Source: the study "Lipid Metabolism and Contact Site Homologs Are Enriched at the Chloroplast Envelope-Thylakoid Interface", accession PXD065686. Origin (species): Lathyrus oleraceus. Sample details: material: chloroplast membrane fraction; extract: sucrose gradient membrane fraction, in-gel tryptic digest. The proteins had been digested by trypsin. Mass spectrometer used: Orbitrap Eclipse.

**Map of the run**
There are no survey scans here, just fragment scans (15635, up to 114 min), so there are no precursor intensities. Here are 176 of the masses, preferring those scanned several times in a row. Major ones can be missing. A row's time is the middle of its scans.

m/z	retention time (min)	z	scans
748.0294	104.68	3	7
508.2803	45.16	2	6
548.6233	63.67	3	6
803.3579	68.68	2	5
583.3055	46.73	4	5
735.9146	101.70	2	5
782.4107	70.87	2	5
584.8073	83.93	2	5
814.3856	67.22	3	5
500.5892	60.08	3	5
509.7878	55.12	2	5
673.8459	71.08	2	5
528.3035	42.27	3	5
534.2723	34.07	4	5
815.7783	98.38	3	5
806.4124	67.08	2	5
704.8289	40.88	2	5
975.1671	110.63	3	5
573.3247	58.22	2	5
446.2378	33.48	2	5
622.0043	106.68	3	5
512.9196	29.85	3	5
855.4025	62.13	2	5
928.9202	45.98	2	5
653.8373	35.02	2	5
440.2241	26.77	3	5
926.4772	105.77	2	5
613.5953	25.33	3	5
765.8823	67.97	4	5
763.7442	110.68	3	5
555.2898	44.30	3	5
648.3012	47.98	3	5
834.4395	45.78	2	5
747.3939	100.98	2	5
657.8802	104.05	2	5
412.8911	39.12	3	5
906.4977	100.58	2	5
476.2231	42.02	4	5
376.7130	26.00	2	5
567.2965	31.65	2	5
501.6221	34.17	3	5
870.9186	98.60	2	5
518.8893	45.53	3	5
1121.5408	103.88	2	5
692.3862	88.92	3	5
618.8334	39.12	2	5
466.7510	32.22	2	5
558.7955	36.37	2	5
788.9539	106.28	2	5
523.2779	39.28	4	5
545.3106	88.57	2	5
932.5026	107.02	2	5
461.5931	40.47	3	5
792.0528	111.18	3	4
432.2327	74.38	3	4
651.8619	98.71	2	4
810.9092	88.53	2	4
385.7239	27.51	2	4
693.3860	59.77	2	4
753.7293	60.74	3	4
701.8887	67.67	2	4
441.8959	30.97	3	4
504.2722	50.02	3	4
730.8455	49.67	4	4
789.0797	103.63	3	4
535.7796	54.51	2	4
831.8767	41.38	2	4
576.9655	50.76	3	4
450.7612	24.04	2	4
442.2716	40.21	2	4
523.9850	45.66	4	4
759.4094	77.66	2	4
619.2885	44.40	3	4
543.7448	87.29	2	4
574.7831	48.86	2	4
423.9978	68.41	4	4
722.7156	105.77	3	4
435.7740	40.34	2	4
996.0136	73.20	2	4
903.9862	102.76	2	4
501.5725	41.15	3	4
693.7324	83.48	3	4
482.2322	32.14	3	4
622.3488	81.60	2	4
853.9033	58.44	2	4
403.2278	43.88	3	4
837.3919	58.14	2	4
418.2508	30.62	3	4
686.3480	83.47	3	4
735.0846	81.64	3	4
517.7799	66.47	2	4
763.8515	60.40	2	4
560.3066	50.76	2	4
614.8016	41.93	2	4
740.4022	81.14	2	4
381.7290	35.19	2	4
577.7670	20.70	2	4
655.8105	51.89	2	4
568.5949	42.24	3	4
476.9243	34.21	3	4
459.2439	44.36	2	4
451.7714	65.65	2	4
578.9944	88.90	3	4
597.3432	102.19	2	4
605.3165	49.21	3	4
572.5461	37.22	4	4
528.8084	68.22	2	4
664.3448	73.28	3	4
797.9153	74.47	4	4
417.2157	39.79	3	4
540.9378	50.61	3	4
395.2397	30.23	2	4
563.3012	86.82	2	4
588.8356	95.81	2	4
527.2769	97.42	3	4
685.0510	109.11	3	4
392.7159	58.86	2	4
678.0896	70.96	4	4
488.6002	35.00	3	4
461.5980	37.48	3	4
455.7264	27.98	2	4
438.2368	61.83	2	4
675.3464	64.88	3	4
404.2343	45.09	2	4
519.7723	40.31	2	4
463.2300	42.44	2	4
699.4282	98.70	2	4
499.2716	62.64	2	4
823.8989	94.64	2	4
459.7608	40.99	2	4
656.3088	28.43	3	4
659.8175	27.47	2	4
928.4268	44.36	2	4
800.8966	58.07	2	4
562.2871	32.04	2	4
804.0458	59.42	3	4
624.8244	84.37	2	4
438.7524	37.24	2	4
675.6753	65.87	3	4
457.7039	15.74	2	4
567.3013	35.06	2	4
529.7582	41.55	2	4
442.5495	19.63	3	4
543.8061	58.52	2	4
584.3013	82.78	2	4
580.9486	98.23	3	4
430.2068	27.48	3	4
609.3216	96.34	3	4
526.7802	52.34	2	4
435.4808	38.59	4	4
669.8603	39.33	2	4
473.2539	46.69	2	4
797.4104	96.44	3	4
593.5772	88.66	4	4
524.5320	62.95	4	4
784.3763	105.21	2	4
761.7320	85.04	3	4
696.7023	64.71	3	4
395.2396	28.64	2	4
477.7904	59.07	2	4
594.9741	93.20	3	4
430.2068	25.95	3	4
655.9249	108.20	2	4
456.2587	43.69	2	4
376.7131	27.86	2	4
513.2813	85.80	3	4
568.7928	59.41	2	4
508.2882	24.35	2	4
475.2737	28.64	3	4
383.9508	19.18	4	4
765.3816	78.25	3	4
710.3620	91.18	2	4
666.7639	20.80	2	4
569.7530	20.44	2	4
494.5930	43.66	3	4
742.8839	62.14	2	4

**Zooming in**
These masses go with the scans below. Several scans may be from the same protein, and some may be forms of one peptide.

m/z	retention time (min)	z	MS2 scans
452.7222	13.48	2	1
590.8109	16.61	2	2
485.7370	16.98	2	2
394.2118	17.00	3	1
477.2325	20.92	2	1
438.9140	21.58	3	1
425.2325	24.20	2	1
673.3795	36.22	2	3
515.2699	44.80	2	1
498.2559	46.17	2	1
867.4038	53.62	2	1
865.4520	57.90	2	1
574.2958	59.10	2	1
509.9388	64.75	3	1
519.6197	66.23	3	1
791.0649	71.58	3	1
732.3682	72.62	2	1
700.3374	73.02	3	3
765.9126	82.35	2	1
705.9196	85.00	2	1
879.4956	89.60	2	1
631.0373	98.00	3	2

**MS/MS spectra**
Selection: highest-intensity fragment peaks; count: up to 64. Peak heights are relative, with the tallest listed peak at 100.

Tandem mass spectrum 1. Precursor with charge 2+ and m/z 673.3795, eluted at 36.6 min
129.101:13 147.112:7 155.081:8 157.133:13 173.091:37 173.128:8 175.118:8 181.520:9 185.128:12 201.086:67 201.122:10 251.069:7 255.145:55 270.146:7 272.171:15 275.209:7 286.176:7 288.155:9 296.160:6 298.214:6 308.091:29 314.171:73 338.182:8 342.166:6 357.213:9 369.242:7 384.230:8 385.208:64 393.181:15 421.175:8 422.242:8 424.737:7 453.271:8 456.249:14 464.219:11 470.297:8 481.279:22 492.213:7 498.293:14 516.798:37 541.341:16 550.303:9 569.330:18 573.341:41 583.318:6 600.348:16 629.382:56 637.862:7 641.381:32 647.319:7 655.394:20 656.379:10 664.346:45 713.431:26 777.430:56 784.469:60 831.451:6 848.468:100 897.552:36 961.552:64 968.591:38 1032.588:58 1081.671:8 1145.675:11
Assignments:
* 147.112 = y1
* 275.209 = y2
* 422.242 = y3
* 550.303 = y4
* 664.346 = y5
* 777.430 = y6
* 848.468 = y7
* 424.737 = y7²⁺
* 961.552 = y8
* 481.279 = y8²⁺
* 1032.588 = y9
* 516.798 = y9²⁺
* 1145.675 = y10
* 573.341 = y10²⁺
* 637.862 = y11²⁺
* 201.086 = b2
* 314.171 = b3
* 385.208 = b4
* 498.293 = b5
* 569.330 = b6
* 129.101 = y1-H2O
* 600.348 = y5-CH4SO
* 647.319 = y5-NH3
* 713.431 = y6-CH4SO
* 784.469 = y7-CH4SO
* 897.552 = y8-CH4SO
* 968.591 = y9-CH4SO
* 1081.671 = y10-CH4SO
* 541.341 = y10-CH4SO²⁺
* 296.160 = b3-H2O
* 173.091 = a2
* 286.176 = a3
* 357.213 = a4
* 470.297 = a5
* 641.381 = p-CH4SO²⁺
* 157.133 = IA-CO internal
* 185.128 = IA internal
* 298.214 = IAL internal
Sequence: AEIALALNQM(ox)KK
Confidence: very strong

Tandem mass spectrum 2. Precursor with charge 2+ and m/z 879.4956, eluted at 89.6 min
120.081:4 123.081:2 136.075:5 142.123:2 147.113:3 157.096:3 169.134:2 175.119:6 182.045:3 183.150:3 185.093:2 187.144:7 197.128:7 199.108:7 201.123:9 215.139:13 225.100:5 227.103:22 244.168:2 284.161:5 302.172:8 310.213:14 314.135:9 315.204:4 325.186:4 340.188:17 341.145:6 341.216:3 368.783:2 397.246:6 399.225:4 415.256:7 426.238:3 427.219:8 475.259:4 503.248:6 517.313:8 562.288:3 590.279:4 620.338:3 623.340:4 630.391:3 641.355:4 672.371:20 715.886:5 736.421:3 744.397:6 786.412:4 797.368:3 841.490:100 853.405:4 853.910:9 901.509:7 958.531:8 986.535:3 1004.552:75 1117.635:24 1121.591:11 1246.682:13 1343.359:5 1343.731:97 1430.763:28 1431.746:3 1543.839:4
Assignments:
* 175.119 = y1
* 517.313 = y5
* 630.391 = y6
* 841.490 = y8
* 1004.552 = y9
* 1117.635 = y10
* 1246.682 = y11
* 1343.731 = y12
* 672.371 = y12²⁺
* 1430.763 = y13
* 715.886 = y13²⁺
* 1543.839 = y14
* 215.139 = b2
* 415.256 = b4
* 641.355 = b6
* 986.535 = y9-H2O
* 197.128 = b2-H2O
* 310.213 = b3-H2O
* 397.246 = b4-H2O
* 623.340 = b6-H2O
* 736.421 = b7-H2O
* 187.144 = a2
* 157.096 = SP-CO internal
* 185.093 = SP internal
* 199.108 = PE-CO internal
* 201.123 = IS internal
* 227.103 = PE internal
* 284.161 = TIS-H2O internal
* 302.172 = TIS internal
* 314.135 = SPE internal
* 325.186 = PNL internal
* 340.188 = PEI internal
* 399.225 = TISP internal
* 427.219 = ISPE internal
* 503.248 = PEIY internal
* 136.075 = immonium Y
Sequence: LTISPEIYPNLGTAIR
Confidence: very strong

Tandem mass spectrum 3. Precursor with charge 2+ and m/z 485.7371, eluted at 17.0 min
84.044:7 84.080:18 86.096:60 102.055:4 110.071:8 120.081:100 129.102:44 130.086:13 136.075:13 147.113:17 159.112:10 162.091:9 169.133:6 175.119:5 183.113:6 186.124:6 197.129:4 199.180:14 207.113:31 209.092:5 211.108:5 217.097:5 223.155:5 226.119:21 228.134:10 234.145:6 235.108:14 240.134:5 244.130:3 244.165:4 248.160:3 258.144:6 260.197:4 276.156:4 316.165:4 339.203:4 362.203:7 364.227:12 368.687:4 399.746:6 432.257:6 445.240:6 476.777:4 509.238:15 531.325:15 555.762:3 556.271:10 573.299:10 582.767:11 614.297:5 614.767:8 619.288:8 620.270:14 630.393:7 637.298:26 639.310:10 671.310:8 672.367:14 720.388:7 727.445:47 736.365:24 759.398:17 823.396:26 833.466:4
Assignments:
* 147.113 = y1
* 248.160 = y2
* 362.203 = y3
* 509.238 = y4
* 637.298 = y5
* 736.365 = y6
* 368.687 = y6²⁺
* 823.396 = y7
* 235.108 = b2
* 129.102 = y1-H2O
* 130.086 = y1-NH3
* 445.240 = y4-CH4SO
* 573.299 = y5-CH4SO
* 619.288 = y5-H2O
* 620.270 = y5-NH3
* 672.367 = y6-CH4SO
* 759.398 = y7-CH4SO
* 217.097 = b2-H2O
* 316.165 = b3-H2O
* 207.113 = a2
* 84.044 = immonium Q-NH3
* 84.080 = immonium K-NH3
* 120.081 = immonium F
Sequence: FSVQM(ox)NTK
Confidence: very strong

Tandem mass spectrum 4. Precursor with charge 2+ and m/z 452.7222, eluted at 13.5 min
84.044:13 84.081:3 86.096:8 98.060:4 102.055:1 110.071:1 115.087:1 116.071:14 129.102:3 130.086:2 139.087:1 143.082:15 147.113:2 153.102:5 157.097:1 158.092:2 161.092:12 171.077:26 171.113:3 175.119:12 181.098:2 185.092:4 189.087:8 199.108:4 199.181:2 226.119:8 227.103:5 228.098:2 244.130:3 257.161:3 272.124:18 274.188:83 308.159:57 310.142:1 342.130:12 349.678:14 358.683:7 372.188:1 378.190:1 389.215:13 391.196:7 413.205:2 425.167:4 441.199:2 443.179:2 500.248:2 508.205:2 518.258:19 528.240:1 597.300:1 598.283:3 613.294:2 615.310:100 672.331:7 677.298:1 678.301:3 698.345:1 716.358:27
Assignments:
* 175.119 = y1
* 274.188 = y2
* 389.215 = y3
* 518.258 = y4
* 615.310 = y5
* 308.159 = y5²⁺
* 716.358 = y6
* 358.683 = y6²⁺
* 189.087 = b2
* 158.092 = y1-NH3
* 257.161 = y2-NH3
* 372.188 = y3-NH3
* 500.248 = y4-H2O
* 597.300 = y5-H2O
* 598.283 = y5-NH3
* 698.345 = y6-H2O
* 349.678 = y6-H2O²⁺
* 171.077 = b2-H2O
* 272.124 = b3-H2O
* 161.092 = a2
* 171.113 = TP-CO internal
* 181.098 = TP-H2O internal
* 199.108 = TP internal
* 227.103 = PE internal
* 342.130 = PED internal
* 441.199 = PEDV internal
* 443.179 = TPED internal
* 84.044 = immonium E-H2O
* 102.055 = immonium E
Sequence: STTPEDVR
Confidence: very strong

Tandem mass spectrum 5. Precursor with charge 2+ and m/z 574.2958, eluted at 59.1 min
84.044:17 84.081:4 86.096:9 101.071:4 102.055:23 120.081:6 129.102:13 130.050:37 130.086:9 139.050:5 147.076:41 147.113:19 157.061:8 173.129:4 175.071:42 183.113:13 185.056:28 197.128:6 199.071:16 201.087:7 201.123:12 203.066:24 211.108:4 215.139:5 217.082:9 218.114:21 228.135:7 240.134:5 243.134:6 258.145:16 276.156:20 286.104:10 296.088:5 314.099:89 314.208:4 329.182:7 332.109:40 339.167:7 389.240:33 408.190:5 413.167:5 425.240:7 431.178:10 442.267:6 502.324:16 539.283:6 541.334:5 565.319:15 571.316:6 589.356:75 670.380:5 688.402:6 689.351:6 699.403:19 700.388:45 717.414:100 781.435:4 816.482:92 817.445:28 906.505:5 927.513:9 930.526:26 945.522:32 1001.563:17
Assignments:
* 147.113 = y1
* 276.156 = y2
* 389.240 = y3
* 502.324 = y4
* 589.356 = y5
* 717.414 = y6
* 816.482 = y7
* 945.522 = y8
* 203.066 = b2
* 332.109 = b3
* 431.178 = b4
* 129.102 = y1-H2O
* 130.086 = y1-NH3
* 258.145 = y2-H2O
* 699.403 = y6-H2O
* 700.388 = y6-NH3
* 927.513 = y8-H2O
* 185.056 = b2-H2O
* 314.099 = b3-H2O
* 413.167 = b4-H2O
* 175.071 = a2
* 173.129 = SL-CO internal
* 183.113 = SL-H2O internal
* 199.071 = SE-H2O internal
* 201.123 = SL internal
* 215.139 = LE-CO internal
* 217.082 = SE internal
* 228.135 = VQ internal
* 243.134 = LE internal
* 314.208 = SLL internal
* 329.182 = QSL internal
* 442.267 = QSLL internal
* 84.044 = immonium E-H2O
* 84.081 = immonium K-NH3
* 86.096 = immonium L/I
* 101.071 = immonium Q
* 102.055 = immonium E
Sequence: DSEVQSLLEK
Confidence: very strong

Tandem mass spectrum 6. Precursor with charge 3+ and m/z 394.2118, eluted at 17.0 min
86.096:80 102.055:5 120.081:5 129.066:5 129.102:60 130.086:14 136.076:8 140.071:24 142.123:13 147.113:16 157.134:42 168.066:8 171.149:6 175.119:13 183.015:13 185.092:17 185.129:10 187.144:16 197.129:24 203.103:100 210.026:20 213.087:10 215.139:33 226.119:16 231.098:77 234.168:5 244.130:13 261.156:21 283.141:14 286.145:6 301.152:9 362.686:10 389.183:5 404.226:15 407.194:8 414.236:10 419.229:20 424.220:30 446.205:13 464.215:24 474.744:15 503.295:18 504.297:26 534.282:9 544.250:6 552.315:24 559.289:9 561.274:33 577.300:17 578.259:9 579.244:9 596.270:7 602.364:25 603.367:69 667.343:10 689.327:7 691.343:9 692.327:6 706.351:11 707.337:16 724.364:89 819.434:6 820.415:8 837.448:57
Assignments:
* 147.113 = y1
* 261.156 = y2
* 424.220 = y3
* 552.315 = y4
* 667.343 = y5
* 724.364 = y6
* 362.686 = y6²⁺
* 837.448 = y7
* 419.229 = y7²⁺
* 215.139 = b2
* 129.102 = y1-H2O
* 130.086 = y1-NH3
* 244.130 = y2-NH3
* 407.194 = y3-NH3
* 706.351 = y6-H2O
* 707.337 = y6-NH3
* 819.434 = y7-H2O
* 820.415 = y7-NH3
* 474.744 = y8-H2O²⁺
* 197.129 = b2-H2O
* 187.144 = a2
* 203.103 = TE-CO internal
* 213.087 = TE-H2O internal
* 231.098 = TE internal
* 301.152 = GDK internal
* 414.236 = IGDK internal
* 464.215 = GDKY internal
* 86.096 = immonium L/I
* 102.055 = immonium E
* 136.076 = immonium Y
Sequence: ITEIGDKYNK
Confidence: very strong

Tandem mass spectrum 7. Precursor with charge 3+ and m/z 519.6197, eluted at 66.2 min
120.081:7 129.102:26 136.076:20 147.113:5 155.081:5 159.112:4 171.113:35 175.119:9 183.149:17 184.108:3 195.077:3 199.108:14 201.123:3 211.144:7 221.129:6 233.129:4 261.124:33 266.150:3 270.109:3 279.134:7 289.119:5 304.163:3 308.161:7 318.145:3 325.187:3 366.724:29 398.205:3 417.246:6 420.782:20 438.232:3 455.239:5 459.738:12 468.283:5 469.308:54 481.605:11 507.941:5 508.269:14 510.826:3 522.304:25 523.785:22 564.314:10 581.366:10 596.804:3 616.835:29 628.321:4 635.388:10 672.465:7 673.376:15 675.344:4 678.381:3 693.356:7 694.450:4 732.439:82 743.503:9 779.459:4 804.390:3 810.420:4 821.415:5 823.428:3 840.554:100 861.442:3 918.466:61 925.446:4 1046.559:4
Assignments:
* 175.119 = y1
* 304.163 = y2
* 417.246 = y3
* 564.314 = y4
* 693.356 = y5
* 821.415 = y6
* 918.466 = y7
* 459.738 = y7²⁺
* 1046.559 = y8
* 523.785 = y8²⁺
* 616.835 = y10²⁺
* 673.376 = y11²⁺
* 481.605 = y12³⁺
* 325.187 = b3
* 675.344 = y5-H2O
* 804.390 = y6-NH3
* 195.077 = b2-NH3
* 308.161 = b3-NH3
* 184.108 = a2
* 120.081 = immonium F
Sequence: NPLSVKPQEFLER
Confidence: very strong

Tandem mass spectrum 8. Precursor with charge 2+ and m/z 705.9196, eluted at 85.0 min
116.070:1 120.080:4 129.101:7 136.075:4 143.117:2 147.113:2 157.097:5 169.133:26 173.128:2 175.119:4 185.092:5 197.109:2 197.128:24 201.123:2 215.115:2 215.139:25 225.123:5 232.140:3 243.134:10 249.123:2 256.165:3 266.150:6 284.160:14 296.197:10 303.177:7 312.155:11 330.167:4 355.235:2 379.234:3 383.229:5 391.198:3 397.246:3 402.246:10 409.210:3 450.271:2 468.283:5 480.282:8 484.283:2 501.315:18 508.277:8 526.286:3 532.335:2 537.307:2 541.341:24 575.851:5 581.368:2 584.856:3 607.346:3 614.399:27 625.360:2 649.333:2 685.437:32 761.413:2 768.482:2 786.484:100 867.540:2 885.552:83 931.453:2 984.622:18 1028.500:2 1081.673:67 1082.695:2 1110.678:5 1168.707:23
Assignments:
* 175.119 = y1
* 232.140 = y2
* 303.177 = y3
* 402.246 = y4
* 501.315 = y5
* 614.399 = y6
* 685.437 = y7
* 786.484 = y8
* 885.552 = y9
* 984.622 = y10
* 1081.673 = y11
* 541.341 = y11²⁺
* 1168.707 = y12
* 584.856 = y12²⁺
* 243.134 = b2
* 330.167 = b3
* 526.286 = b5
* 625.360 = b6
* 215.115 = y2-NH3
* 484.283 = y5-NH3
* 867.540 = y9-H2O
* 532.335 = y11-H2O²⁺
* 575.851 = y12-H2O²⁺
* 225.123 = b2-H2O
* 312.155 = b3-H2O
* 409.210 = b4-H2O
* 508.277 = b5-H2O
* 607.346 = b6-H2O
* 215.139 = a2
* 157.097 = SP-CO internal
* 169.133 = PV-CO internal
* 173.128 = LS-CO internal
* 185.092 = SP internal
* 197.128 = PV internal
* 201.123 = LS internal
* 266.150 = SPV-H2O internal
* 284.160 = SPV internal
* 296.197 = PVV internal
* 383.229 = SPVV internal
* 397.246 = LSPV internal
* 468.283 = PVVTA internal
* 581.368 = PVVTAI internal
Sequence: ELSPVVTAIVVAGR
Confidence: very strong

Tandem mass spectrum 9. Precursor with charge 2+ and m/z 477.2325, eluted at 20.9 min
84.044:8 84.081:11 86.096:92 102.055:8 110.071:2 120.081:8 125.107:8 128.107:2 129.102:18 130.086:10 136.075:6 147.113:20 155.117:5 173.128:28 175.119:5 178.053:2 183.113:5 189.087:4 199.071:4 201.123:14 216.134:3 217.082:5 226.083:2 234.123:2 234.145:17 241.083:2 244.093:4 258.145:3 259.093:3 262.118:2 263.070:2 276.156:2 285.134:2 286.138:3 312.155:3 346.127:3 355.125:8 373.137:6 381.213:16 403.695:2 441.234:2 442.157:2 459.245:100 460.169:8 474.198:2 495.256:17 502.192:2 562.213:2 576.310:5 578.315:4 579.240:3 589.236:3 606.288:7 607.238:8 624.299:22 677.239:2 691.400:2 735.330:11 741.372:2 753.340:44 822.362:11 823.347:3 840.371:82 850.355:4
Assignments:
* 147.113 = y1
* 234.145 = y2
* 381.213 = y3
* 495.256 = y4
* 624.299 = y5
* 753.340 = y6
* 840.371 = y7
* 201.123 = b2
* 129.102 = y1-H2O
* 130.086 = y1-NH3
* 216.134 = y2-H2O
* 606.288 = y5-H2O
* 735.330 = y6-H2O
* 822.362 = y7-H2O
* 823.347 = y7-NH3
* 183.113 = b2-H2O
* 312.155 = b3-H2O
* 173.128 = a2
* 189.087 = SE-CO internal
* 199.071 = SE-H2O internal
* 217.082 = SE internal
* 226.083 = EN-H2O internal
* 234.123 = NF-CO internal
* 241.083 = EE-H2O internal
* 244.093 = EN internal
* 259.093 = EE internal
* 262.118 = NF internal
* 346.127 = SEE internal
* 355.125 = EEN-H2O internal
* 373.137 = EEN internal
* 460.169 = SEEN internal
* 84.044 = immonium E-H2O
* 84.081 = immonium K-NH3
* 86.096 = immonium L/I
* 102.055 = immonium E
* 120.081 = immonium F
Sequence: LSEENFSK
Confidence: very strong

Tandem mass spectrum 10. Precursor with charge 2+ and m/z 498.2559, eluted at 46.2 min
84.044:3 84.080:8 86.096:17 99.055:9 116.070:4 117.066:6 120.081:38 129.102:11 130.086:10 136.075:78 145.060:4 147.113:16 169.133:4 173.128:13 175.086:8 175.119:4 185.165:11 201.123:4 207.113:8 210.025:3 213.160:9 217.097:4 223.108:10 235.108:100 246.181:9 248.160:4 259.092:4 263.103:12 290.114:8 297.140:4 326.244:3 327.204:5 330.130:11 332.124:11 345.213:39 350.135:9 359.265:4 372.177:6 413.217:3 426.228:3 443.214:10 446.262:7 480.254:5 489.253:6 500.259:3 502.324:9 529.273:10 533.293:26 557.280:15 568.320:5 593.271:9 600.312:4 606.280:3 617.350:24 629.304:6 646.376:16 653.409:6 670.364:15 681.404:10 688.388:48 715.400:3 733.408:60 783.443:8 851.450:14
Assignments:
* 147.113 = y1
* 248.160 = y2
* 345.213 = y3
* 446.262 = y4
* 533.293 = y5
* 646.376 = y6
* 733.408 = y7
* 263.103 = b2
* 350.135 = b3
* 129.102 = y1-H2O
* 130.086 = y1-NH3
* 327.204 = y3-H2O
* 715.400 = y7-H2O
* 332.124 = b3-H2O
* 235.108 = a2
* 489.253 = p-H2O²⁺
* 173.128 = SI-CO internal
* 201.123 = SI internal
* 84.080 = immonium K-NH3
* 86.096 = immonium L/I
* 120.081 = immonium F
Sequence: DFSISTPTK
Confidence: very strong
Probably mixed in: VLILGGGPNR, 2+, precursor 498.30. Ions: y1 175.119, b2 213.160, b3 326.244, y5 500.259, y6 557.280, y7 670.364, y8 783.443

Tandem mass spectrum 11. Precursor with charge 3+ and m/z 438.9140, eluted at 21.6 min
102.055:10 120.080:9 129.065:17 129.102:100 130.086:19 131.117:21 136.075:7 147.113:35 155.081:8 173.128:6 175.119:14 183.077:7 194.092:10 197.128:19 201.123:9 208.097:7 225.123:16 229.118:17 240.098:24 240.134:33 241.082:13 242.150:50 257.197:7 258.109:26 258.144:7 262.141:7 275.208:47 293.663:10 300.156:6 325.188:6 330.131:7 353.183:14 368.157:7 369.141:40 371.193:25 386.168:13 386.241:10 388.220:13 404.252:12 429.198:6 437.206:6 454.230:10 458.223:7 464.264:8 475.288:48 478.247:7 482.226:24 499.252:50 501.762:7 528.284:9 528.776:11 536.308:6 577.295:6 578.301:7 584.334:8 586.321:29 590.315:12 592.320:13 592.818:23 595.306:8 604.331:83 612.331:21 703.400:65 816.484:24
Assignments:
* 147.113 = y1
* 275.208 = y2
* 404.252 = y3
* 475.288 = y4
* 604.331 = y5
* 703.400 = y6
* 816.484 = y7
* 242.150 = b2
* 371.193 = b3
* 499.252 = b4
* 612.331 = b5
* 129.102 = y1-H2O
* 130.086 = y1-NH3
* 257.197 = y2-H2O
* 386.241 = y3-H2O
* 586.321 = y5-H2O
* 293.663 = y5-H2O²⁺
* 464.264 = y8-NH3²⁺
* 592.320 = y10-H2O²⁺
* 592.818 = y10-NH3²⁺
* 225.123 = b2-NH3
* 353.183 = b3-H2O
* 482.226 = b4-NH3
* 595.306 = b5-NH3
* 201.123 = VE-CO internal
* 229.118 = VE internal
* 240.098 = QE-H2O internal
* 240.134 = EK-H2O internal
* 258.109 = QE internal
* 258.144 = EK internal
* 300.156 = VEA internal
* 330.131 = EAE internal
* 368.157 = QEQ-H2O internal
* 386.168 = QEQ internal
* 429.198 = VEAE internal
* 458.223 = EAEK internal
* 102.055 = immonium E
Sequence: LQEQIVEAEKK
Confidence: very strong

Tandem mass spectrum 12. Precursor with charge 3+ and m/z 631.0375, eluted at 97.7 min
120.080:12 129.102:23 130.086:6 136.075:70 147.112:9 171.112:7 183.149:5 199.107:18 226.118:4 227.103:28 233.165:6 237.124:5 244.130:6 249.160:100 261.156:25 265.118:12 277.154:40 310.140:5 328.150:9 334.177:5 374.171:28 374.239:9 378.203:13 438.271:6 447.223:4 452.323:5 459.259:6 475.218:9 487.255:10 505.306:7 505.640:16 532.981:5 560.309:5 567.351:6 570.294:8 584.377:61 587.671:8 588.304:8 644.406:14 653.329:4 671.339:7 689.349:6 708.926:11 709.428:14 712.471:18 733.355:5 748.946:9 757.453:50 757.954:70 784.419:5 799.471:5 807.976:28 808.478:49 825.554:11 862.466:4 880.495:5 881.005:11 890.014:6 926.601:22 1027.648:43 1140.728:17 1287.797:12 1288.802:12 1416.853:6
Assignments:
* 147.112 = y1
* 261.156 = y2
* 374.239 = y3
* 584.377 = y5
* 712.471 = y6
* 825.554 = y7
* 926.601 = y8
* 1027.648 = y9
* 1140.728 = y10
* 1287.797 = y11
* 644.406 = y11²⁺
* 1416.853 = y12
* 708.926 = y12²⁺
* 757.453 = y13²⁺
* 505.306 = y13³⁺
* 807.976 = y14²⁺
* 277.154 = b2
* 378.203 = b3
* 129.102 = y1-H2O
* 130.086 = y1-NH3
* 244.130 = y2-NH3
* 567.351 = y5-NH3
* 748.946 = y13-NH3²⁺
* 799.471 = y14-NH3²⁺
* 880.495 = y15-H2O²⁺
* 733.355 = b6-H2O
* 249.160 = a2
* 171.112 = TP-CO internal
* 199.107 = TP internal
* 227.103 = PE internal
* 237.124 = YT-CO internal
* 265.118 = YT internal
* 310.140 = TPE-H2O internal
* 328.150 = TPE internal
* 374.171 = PEF internal
* 438.271 = PLLN internal
* 452.323 = LKPL internal
* 475.218 = TPEF internal
* 487.255 = PEFL internal
* 588.304 = PEFLT internal
* 689.349 = PEFLTT internal
* 120.080 = immonium F
* 136.075 = immonium Y
* 709.428 = y12²⁺ M+1
* 757.954 = y13²⁺ M+1
* 808.478 = y14²⁺ M+1
* 1288.802 = y11 M+1
Sequence: IYTPEFLTTLKPLLNK
Confidence: very strong

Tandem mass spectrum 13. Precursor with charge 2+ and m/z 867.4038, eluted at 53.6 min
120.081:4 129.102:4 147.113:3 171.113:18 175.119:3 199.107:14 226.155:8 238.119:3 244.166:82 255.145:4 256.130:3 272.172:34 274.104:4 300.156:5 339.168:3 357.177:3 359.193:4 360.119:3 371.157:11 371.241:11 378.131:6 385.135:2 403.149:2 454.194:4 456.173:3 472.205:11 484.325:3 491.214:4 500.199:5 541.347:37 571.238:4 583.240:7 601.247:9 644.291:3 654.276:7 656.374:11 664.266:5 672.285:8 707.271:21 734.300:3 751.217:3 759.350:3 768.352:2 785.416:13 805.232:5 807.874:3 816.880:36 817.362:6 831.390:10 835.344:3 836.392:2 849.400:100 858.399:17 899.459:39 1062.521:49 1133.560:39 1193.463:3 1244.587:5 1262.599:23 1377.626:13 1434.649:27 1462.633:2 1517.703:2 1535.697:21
Assignments:
* 175.119 = y1
* 272.172 = y2
* 371.241 = y3
* 484.325 = y4
* 541.347 = y5
* 656.374 = y6
* 785.416 = y7
* 899.459 = y8
* 1062.521 = y9
* 1133.560 = y10
* 1262.599 = y11
* 1377.626 = y12
* 1434.649 = y13
* 1535.697 = y14
* 768.352 = y14²⁺
* 816.880 = y15²⁺
* 199.107 = b2
* 300.156 = b3
* 357.177 = b4
* 472.205 = b5
* 601.247 = b6
* 672.285 = b7
* 835.344 = b8
* 1193.463 = b11
* 1462.633 = b14
* 255.145 = y2-NH3
* 1244.587 = y11-H2O
* 759.350 = y14-H2O²⁺
* 807.874 = y15-H2O²⁺
* 339.168 = b4-H2O
* 454.194 = b5-H2O
* 583.240 = b6-H2O
* 654.276 = b7-H2O
* 171.113 = a2
* 644.291 = a7
* 858.399 = p-H2O²⁺
* 238.119 = PTG-H2O internal
* 256.130 = PTG internal
* 274.104 = TGD internal
* 371.157 = PTGD internal
* 403.149 = TGDE internal
* 500.199 = PTGDE internal
* 571.238 = PTGDEA internal
Sequence: TPTGDEAYNEDGLVPR
Confidence: very strong

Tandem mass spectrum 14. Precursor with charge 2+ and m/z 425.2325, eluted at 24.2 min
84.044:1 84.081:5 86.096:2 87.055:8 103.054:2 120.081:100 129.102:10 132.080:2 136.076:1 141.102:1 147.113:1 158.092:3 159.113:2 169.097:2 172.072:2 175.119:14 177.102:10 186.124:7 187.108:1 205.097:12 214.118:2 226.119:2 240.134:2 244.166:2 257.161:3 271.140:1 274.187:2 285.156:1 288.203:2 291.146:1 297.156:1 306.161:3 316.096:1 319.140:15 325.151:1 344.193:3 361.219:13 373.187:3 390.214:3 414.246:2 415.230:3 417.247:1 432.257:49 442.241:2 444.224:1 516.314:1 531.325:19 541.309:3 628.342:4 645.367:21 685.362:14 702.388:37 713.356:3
Assignments:
* 175.119 = y1
* 274.187 = y2
* 361.219 = y3
* 432.257 = y4
* 531.325 = y5
* 645.367 = y6
* 702.388 = y7
* 205.097 = b2
* 319.140 = b3
* 158.092 = y1-NH3
* 257.161 = y2-NH3
* 344.193 = y3-NH3
* 414.246 = y4-H2O
* 415.230 = y4-NH3
* 628.342 = y6-NH3
* 685.362 = y7-NH3
* 177.102 = a2
* 291.146 = a3
* 159.113 = SV-CO internal
* 169.097 = SV-H2O internal
* 172.072 = GN internal
* 186.124 = NV-CO internal
* 187.108 = SV internal
* 214.118 = NV internal
* 271.140 = GNV internal
* 285.156 = NVA internal
* 87.055 = immonium N
* 120.081 = immonium F
Sequence: FGNVASVR
Confidence: very strong

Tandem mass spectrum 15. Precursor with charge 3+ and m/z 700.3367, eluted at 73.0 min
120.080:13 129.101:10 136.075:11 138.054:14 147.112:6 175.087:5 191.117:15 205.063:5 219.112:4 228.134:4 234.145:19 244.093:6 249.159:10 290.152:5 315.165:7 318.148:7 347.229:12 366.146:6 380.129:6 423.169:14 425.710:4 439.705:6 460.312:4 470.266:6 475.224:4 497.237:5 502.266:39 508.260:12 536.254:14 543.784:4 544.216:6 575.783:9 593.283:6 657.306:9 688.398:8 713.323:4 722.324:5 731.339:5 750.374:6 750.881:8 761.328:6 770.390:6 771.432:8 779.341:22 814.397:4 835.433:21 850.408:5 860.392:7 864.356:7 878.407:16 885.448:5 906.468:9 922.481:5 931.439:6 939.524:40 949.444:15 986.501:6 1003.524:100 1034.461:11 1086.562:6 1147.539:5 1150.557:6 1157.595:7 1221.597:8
Assignments: none made
Sequence: no confident match

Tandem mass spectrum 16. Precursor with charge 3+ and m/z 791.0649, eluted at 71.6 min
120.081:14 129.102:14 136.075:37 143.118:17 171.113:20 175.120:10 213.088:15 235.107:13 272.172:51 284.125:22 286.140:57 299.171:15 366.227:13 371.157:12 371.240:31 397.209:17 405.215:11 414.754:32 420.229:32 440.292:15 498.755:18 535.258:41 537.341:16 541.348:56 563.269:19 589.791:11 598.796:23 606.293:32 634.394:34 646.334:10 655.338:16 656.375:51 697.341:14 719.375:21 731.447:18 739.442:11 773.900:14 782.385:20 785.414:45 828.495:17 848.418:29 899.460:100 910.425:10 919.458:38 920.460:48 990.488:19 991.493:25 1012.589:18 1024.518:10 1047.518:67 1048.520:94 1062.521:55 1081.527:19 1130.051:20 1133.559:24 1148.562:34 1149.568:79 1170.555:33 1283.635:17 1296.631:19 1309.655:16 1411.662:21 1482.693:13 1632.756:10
Compared with scan 13, the neutral mass is about 637.38 Da heavier. The peaks in common include scan 13's y2, y3, y5, y6, y7, y8, y9 and y10. Shifted by that mass: scan 13's b7 to 1309.655 (b13 here).
Assignments:
* 175.120 = y1
* 272.172 = y2
* 371.240 = y3
* 541.348 = y5
* 656.375 = y6
* 785.414 = y7
* 899.460 = y8
* 1062.521 = y9
* 1133.559 = y10
* 1632.756 = y15
* 397.209 = b4
* 739.442 = b7
* 1309.655 = b13
* 655.338 = b13²⁺
* 646.334 = b13-H2O²⁺
* 284.125 = PDA internal
* 286.140 = DGL internal
* 371.157 = PTGD internal
* 136.075 = immonium Y
Sequence: IPDALKTPTGDEAYNEDGLVPR
Confidence: very strong

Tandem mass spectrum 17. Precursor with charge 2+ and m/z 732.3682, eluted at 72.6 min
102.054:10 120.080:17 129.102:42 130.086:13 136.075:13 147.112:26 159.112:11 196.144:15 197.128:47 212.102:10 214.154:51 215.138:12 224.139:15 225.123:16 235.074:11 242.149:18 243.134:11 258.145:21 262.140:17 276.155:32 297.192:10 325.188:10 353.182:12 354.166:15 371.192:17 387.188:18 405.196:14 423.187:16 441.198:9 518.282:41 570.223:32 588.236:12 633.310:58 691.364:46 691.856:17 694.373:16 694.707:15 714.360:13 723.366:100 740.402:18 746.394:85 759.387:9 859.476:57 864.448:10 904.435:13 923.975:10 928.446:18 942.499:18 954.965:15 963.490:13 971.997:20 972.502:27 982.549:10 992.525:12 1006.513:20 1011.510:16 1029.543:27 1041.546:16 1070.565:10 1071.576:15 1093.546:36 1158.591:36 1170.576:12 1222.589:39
Assignments:
* 147.112 = y1
* 276.155 = y2
* 405.196 = y3
* 518.282 = y4
* 633.310 = y5
* 746.394 = y6
* 859.476 = y7
* 1006.513 = y8
* 1093.546 = y9
* 1222.589 = y10
* 242.149 = b2
* 371.192 = b3
* 129.102 = y1-H2O
* 130.086 = y1-NH3
* 258.145 = y2-H2O
* 387.188 = y3-H2O
* 1029.543 = y9-CH4SO
* 1158.591 = y10-CH4SO
* 224.139 = b2-H2O
* 225.123 = b2-NH3
* 353.182 = b3-H2O
* 354.166 = b3-NH3
* 441.198 = b4-NH3
* 588.236 = b5-NH3
* 928.446 = b8-H2O
* 1170.576 = b10-H2O
* 214.154 = a2
* 723.366 = p-H2O²⁺
* 215.138 = LE-CO internal
* 235.074 = SM(ox) internal
* 243.134 = LE internal
* 102.054 = immonium E
Sequence: QLESM(ox)ILDLEEK
Confidence: very strong

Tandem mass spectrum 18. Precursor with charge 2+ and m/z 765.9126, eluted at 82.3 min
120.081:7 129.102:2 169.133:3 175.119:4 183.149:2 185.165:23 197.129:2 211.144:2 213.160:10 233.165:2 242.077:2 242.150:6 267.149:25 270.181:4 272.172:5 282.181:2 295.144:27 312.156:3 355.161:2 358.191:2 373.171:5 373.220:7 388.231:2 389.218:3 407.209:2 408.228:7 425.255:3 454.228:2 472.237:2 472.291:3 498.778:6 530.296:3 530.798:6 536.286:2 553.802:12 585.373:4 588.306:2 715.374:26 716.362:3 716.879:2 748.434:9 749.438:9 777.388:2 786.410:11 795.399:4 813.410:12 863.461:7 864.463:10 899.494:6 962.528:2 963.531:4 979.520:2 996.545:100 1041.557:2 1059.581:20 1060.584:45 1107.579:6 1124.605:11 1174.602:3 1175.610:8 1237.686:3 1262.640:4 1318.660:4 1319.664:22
Assignments:
* 175.119 = y1
* 272.172 = y2
* 373.220 = y3
* 472.291 = y4
* 585.373 = y5
* 748.434 = y6
* 863.461 = y7
* 962.528 = y8
* 1059.581 = y9
* 530.296 = y9²⁺
* 1174.602 = y10
* 1318.660 = y12
* 213.160 = b2
* 270.181 = b3
* 472.237 = b5
* 454.228 = b5-H2O
* 185.165 = a2
* 312.156 = DPV internal
* 373.171 = LGSD internal
* 588.306 = PVDYL internal
Sequence: VLGSDPVDYLVTPR
Confidence: very strong
Probably mixed in: FFIQPLAPTEAAAR, 2+, precursor 766.42. Ions: b2 295.144, y4 388.231, b3 408.228, b4 536.286, y7 715.374, y8 786.410, y9 899.494, y10 996.545, y11 1124.605, y12 1237.686

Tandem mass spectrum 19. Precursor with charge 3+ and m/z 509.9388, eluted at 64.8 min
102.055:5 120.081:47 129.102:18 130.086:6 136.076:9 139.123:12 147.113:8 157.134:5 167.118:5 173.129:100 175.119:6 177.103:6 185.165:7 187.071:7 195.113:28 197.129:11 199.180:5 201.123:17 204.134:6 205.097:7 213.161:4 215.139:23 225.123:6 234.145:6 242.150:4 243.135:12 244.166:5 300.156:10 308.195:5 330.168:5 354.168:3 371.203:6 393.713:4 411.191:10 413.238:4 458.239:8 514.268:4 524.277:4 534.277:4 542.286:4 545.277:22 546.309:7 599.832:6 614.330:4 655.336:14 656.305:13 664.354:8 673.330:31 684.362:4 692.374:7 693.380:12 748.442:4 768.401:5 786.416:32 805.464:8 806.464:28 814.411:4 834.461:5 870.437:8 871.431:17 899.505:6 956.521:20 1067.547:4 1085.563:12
Assignments:
* 147.113 = y1
* 234.145 = y2
* 371.203 = y3
* 458.239 = y4
* 545.277 = y5
* 673.330 = y6
* 786.416 = y7
* 393.713 = y7²⁺
* 899.505 = y8
* 956.521 = y9
* 1085.563 = y10
* 599.832 = y11²⁺
* 664.354 = y12²⁺
* 201.123 = b2
* 330.168 = b3
* 129.102 = y1-H2O
* 130.086 = y1-NH3
* 177.103 = y3-H2O²⁺
* 656.305 = y6-NH3
* 768.401 = y7-H2O
* 1067.547 = y10-H2O
* 534.277 = y10-H2O²⁺
* 655.336 = y12-H2O²⁺
* 173.129 = a2
* 187.071 = EG internal
* 215.139 = LE-CO internal
* 225.123 = LE-H2O internal
* 242.150 = IQ internal
* 243.135 = LE internal
* 300.156 = LEG internal
* 102.055 = immonium E
Sequence: SLELEGLIQSSHSK
Confidence: very strong

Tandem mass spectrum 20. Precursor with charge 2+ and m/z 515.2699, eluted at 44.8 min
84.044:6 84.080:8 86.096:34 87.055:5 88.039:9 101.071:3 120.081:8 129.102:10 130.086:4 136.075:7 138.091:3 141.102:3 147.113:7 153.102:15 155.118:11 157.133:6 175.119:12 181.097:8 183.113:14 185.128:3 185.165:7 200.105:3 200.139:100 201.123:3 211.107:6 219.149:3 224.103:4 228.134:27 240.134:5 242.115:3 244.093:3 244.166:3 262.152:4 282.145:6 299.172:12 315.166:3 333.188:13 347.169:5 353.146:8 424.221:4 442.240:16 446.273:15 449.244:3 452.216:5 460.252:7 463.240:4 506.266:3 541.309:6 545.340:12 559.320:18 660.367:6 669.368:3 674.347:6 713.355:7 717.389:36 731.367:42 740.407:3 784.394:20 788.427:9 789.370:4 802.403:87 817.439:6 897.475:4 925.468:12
Assignments: none made
Sequence: unidentified

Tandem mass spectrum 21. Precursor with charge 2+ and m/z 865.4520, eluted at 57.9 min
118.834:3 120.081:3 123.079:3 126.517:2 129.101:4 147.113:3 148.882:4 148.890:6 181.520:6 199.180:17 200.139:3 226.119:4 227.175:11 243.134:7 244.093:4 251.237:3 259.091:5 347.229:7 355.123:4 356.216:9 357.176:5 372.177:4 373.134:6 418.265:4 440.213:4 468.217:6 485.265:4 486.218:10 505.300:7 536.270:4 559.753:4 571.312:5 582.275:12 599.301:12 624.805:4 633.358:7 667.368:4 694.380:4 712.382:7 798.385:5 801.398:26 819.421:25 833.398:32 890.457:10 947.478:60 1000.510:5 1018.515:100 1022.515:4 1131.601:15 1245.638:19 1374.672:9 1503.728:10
Assignments:
* 147.113 = y1
* 347.229 = y3
* 418.265 = y4
* 505.300 = y5
* 633.358 = y6
* 819.421 = y8
* 890.457 = y9
* 947.478 = y10
* 1018.515 = y11
* 1131.601 = y12
* 1245.638 = y13
* 1374.672 = y14
* 1503.728 = y15
* 227.175 = b2
* 356.216 = b3
* 485.265 = b4
* 599.301 = b5
* 712.382 = b6
* 129.101 = y1-H2O
* 801.398 = y8-H2O
* 1000.510 = y11-H2O
* 582.275 = b5-NH3
* 694.380 = b6-H2O
* 199.180 = a2
* 571.312 = a5
* 243.134 = LE internal
* 244.093 = EN internal
* 259.091 = EE internal
* 355.123 = EEN-H2O internal
* 357.176 = ENI internal
* 372.177 = LEE internal
* 373.134 = EEN internal
* 486.218 = LEEN internal
Sequence: ILEENIAGAGEQSASLK
Confidence: very strong

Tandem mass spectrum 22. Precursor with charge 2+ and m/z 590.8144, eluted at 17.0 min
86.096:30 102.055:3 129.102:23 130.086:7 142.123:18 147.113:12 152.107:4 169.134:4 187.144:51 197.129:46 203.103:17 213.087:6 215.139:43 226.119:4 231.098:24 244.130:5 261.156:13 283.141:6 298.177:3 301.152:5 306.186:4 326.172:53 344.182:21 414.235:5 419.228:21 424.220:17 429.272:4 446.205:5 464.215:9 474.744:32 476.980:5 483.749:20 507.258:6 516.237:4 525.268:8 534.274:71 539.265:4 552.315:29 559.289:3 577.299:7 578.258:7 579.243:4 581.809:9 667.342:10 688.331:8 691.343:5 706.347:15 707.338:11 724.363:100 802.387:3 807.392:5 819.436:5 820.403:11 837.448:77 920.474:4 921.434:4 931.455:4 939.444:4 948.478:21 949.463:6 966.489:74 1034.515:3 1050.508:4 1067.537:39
The same neutral mass as scan 6, at another charge and at about the same time. Shared peaks include that scan's y1, y2, y3, y4, y5, y6, y7 and y7²⁺.
Assignments:
* 147.113 = y1
* 261.156 = y2
* 424.220 = y3
* 552.315 = y4
* 667.342 = y5
* 724.363 = y6
* 837.448 = y7
* 419.228 = y7²⁺
* 966.489 = y8
* 483.749 = y8²⁺
* 1067.537 = y9
* 534.274 = y9²⁺
* 215.139 = b2
* 344.182 = b3
* 920.474 = b8
* 1034.515 = b9
* 129.102 = y1-H2O
* 130.086 = y1-NH3
* 244.130 = y2-NH3
* 706.347 = y6-H2O
* 707.338 = y6-NH3
* 819.436 = y7-H2O
* 948.478 = y8-H2O
* 949.463 = y8-NH3
* 474.744 = y8-H2O²⁺
* 1050.508 = y9-NH3
* 525.268 = y9-H2O²⁺
* 197.129 = b2-H2O
* 326.172 = b3-H2O
* 187.144 = a2
* 581.809 = p-H2O²⁺
* 203.103 = TE-CO internal
* 213.087 = TE-H2O internal
* 231.098 = TE internal
* 301.152 = GDK internal
* 414.235 = IGDK internal
* 464.215 = GDKY internal
* 86.096 = immonium L/I
* 102.055 = immonium E
Sequence: ITEIGDKYNK
Confidence: very strong

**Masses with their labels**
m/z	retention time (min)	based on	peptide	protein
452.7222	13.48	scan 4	STTPEDVR	RRM domain-containing protein (A0A9D5AYW5)
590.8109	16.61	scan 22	ITEIGDKYNK	NADP-dependent oxidoreductase domain-containing protein (A0A9D4X078)
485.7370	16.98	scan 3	FSVQM(ox)NTK	RRM domain-containing protein (A0A9D5AYW5)
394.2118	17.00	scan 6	ITEIGDKYNK	NADP-dependent oxidoreductase domain-containing protein (A0A9D4X078)
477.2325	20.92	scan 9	LSEENFSK	Uncharacterized protein (A0A9D4VSV0)
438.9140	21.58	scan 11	LQEQIVEAEKK	Uncharacterized protein (A0A9D4VSV0)
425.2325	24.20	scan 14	FGNVASVR	RRM domain-containing protein (A0A9D5AYW5)
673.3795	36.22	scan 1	AEIALALNQM(ox)KK	ATP synthase subunit b', chloroplastic (A0A9D5B718)
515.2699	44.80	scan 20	unlabelled	-
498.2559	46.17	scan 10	DFSISTPTK	Uncharacterized protein (A0A9D4VSV0)
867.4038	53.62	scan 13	TPTGDEAYNEDGLVPR	HEMB
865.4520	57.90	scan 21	ILEENIAGAGEQSASLK	Uncharacterized protein (A0A9D4VSV0)
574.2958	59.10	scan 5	DSEVQSLLEK	Uncharacterized protein (A0A9D4VSV0)
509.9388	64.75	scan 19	SLELEGLIQSSHSK	Uncharacterized protein (A0A9D4VSV0)
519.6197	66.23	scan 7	NPLSVKPQEFLER	Protein CHLORORESPIRATORY REDUCTION 6 (A0A9D4ZVR4)
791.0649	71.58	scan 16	IPDALKTPTGDEAYNEDGLVPR	HEMB
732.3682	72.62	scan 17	QLESM(ox)ILDLEEK	Uncharacterized protein (A0A9D4VSV0)
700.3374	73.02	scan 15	unlabelled	-
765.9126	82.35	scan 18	VLGSDPVDYLVTPR	Protein TRIGALACTOSYLDIACYLGLYCEROL 1 (A0A9D4WXI2)
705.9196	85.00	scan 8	ELSPVVTAIVVAGR	Protein TRIGALACTOSYLDIACYLGLYCEROL 1 (A0A9D4WXI2)
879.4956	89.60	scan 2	LTISPEIYPNLGTAIR	Mitochondrial adenine nucleotide transporter BTL1 (A0A9D5A422)
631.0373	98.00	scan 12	IYTPEFLTTLKPLLNK	NADP-dependent oxidoreductase domain-containing protein (A0A9D4X078)

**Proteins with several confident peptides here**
- Scans 3, 4 and 14: 3 peptides of RRM domain-containing protein (KIW84_030064, A0A9D5AYW5). These scans cover residues 161-168, 200-207 and 213-220 of its 271 residues.
- Scans 5, 9, 10, 11, 17, 19 and 21: 7 peptides of Uncharacterized protein (KIW84_074098, A0A9D4VSV0). These scans cover residues 142-152, 424-431, 604-617, 815-824, 827-843, 1115-1126 and 1297-1305 of its 1360 residues.
- Scans 6, 12 and 22: 2 peptides of NADP-dependent oxidoreductase domain-containing protein (KIW84_055380, A0A9D4X078). These scans cover residues 303-328 of its 393 residues.
- Scans 8 and 18: 2 peptides of Protein TRIGALACTOSYLDIACYLGLYCEROL 1 (KIW84_056171, A0A9D4WXI2). These scans cover residues 185-198 and 221-234 of its 355 residues.
- Scans 13 and 16: 2 peptides of Delta-aminolevulinic acid dehydratase, chloroplastic (HEMB, P30124). These scans cover residues 150-171 of its 398 residues.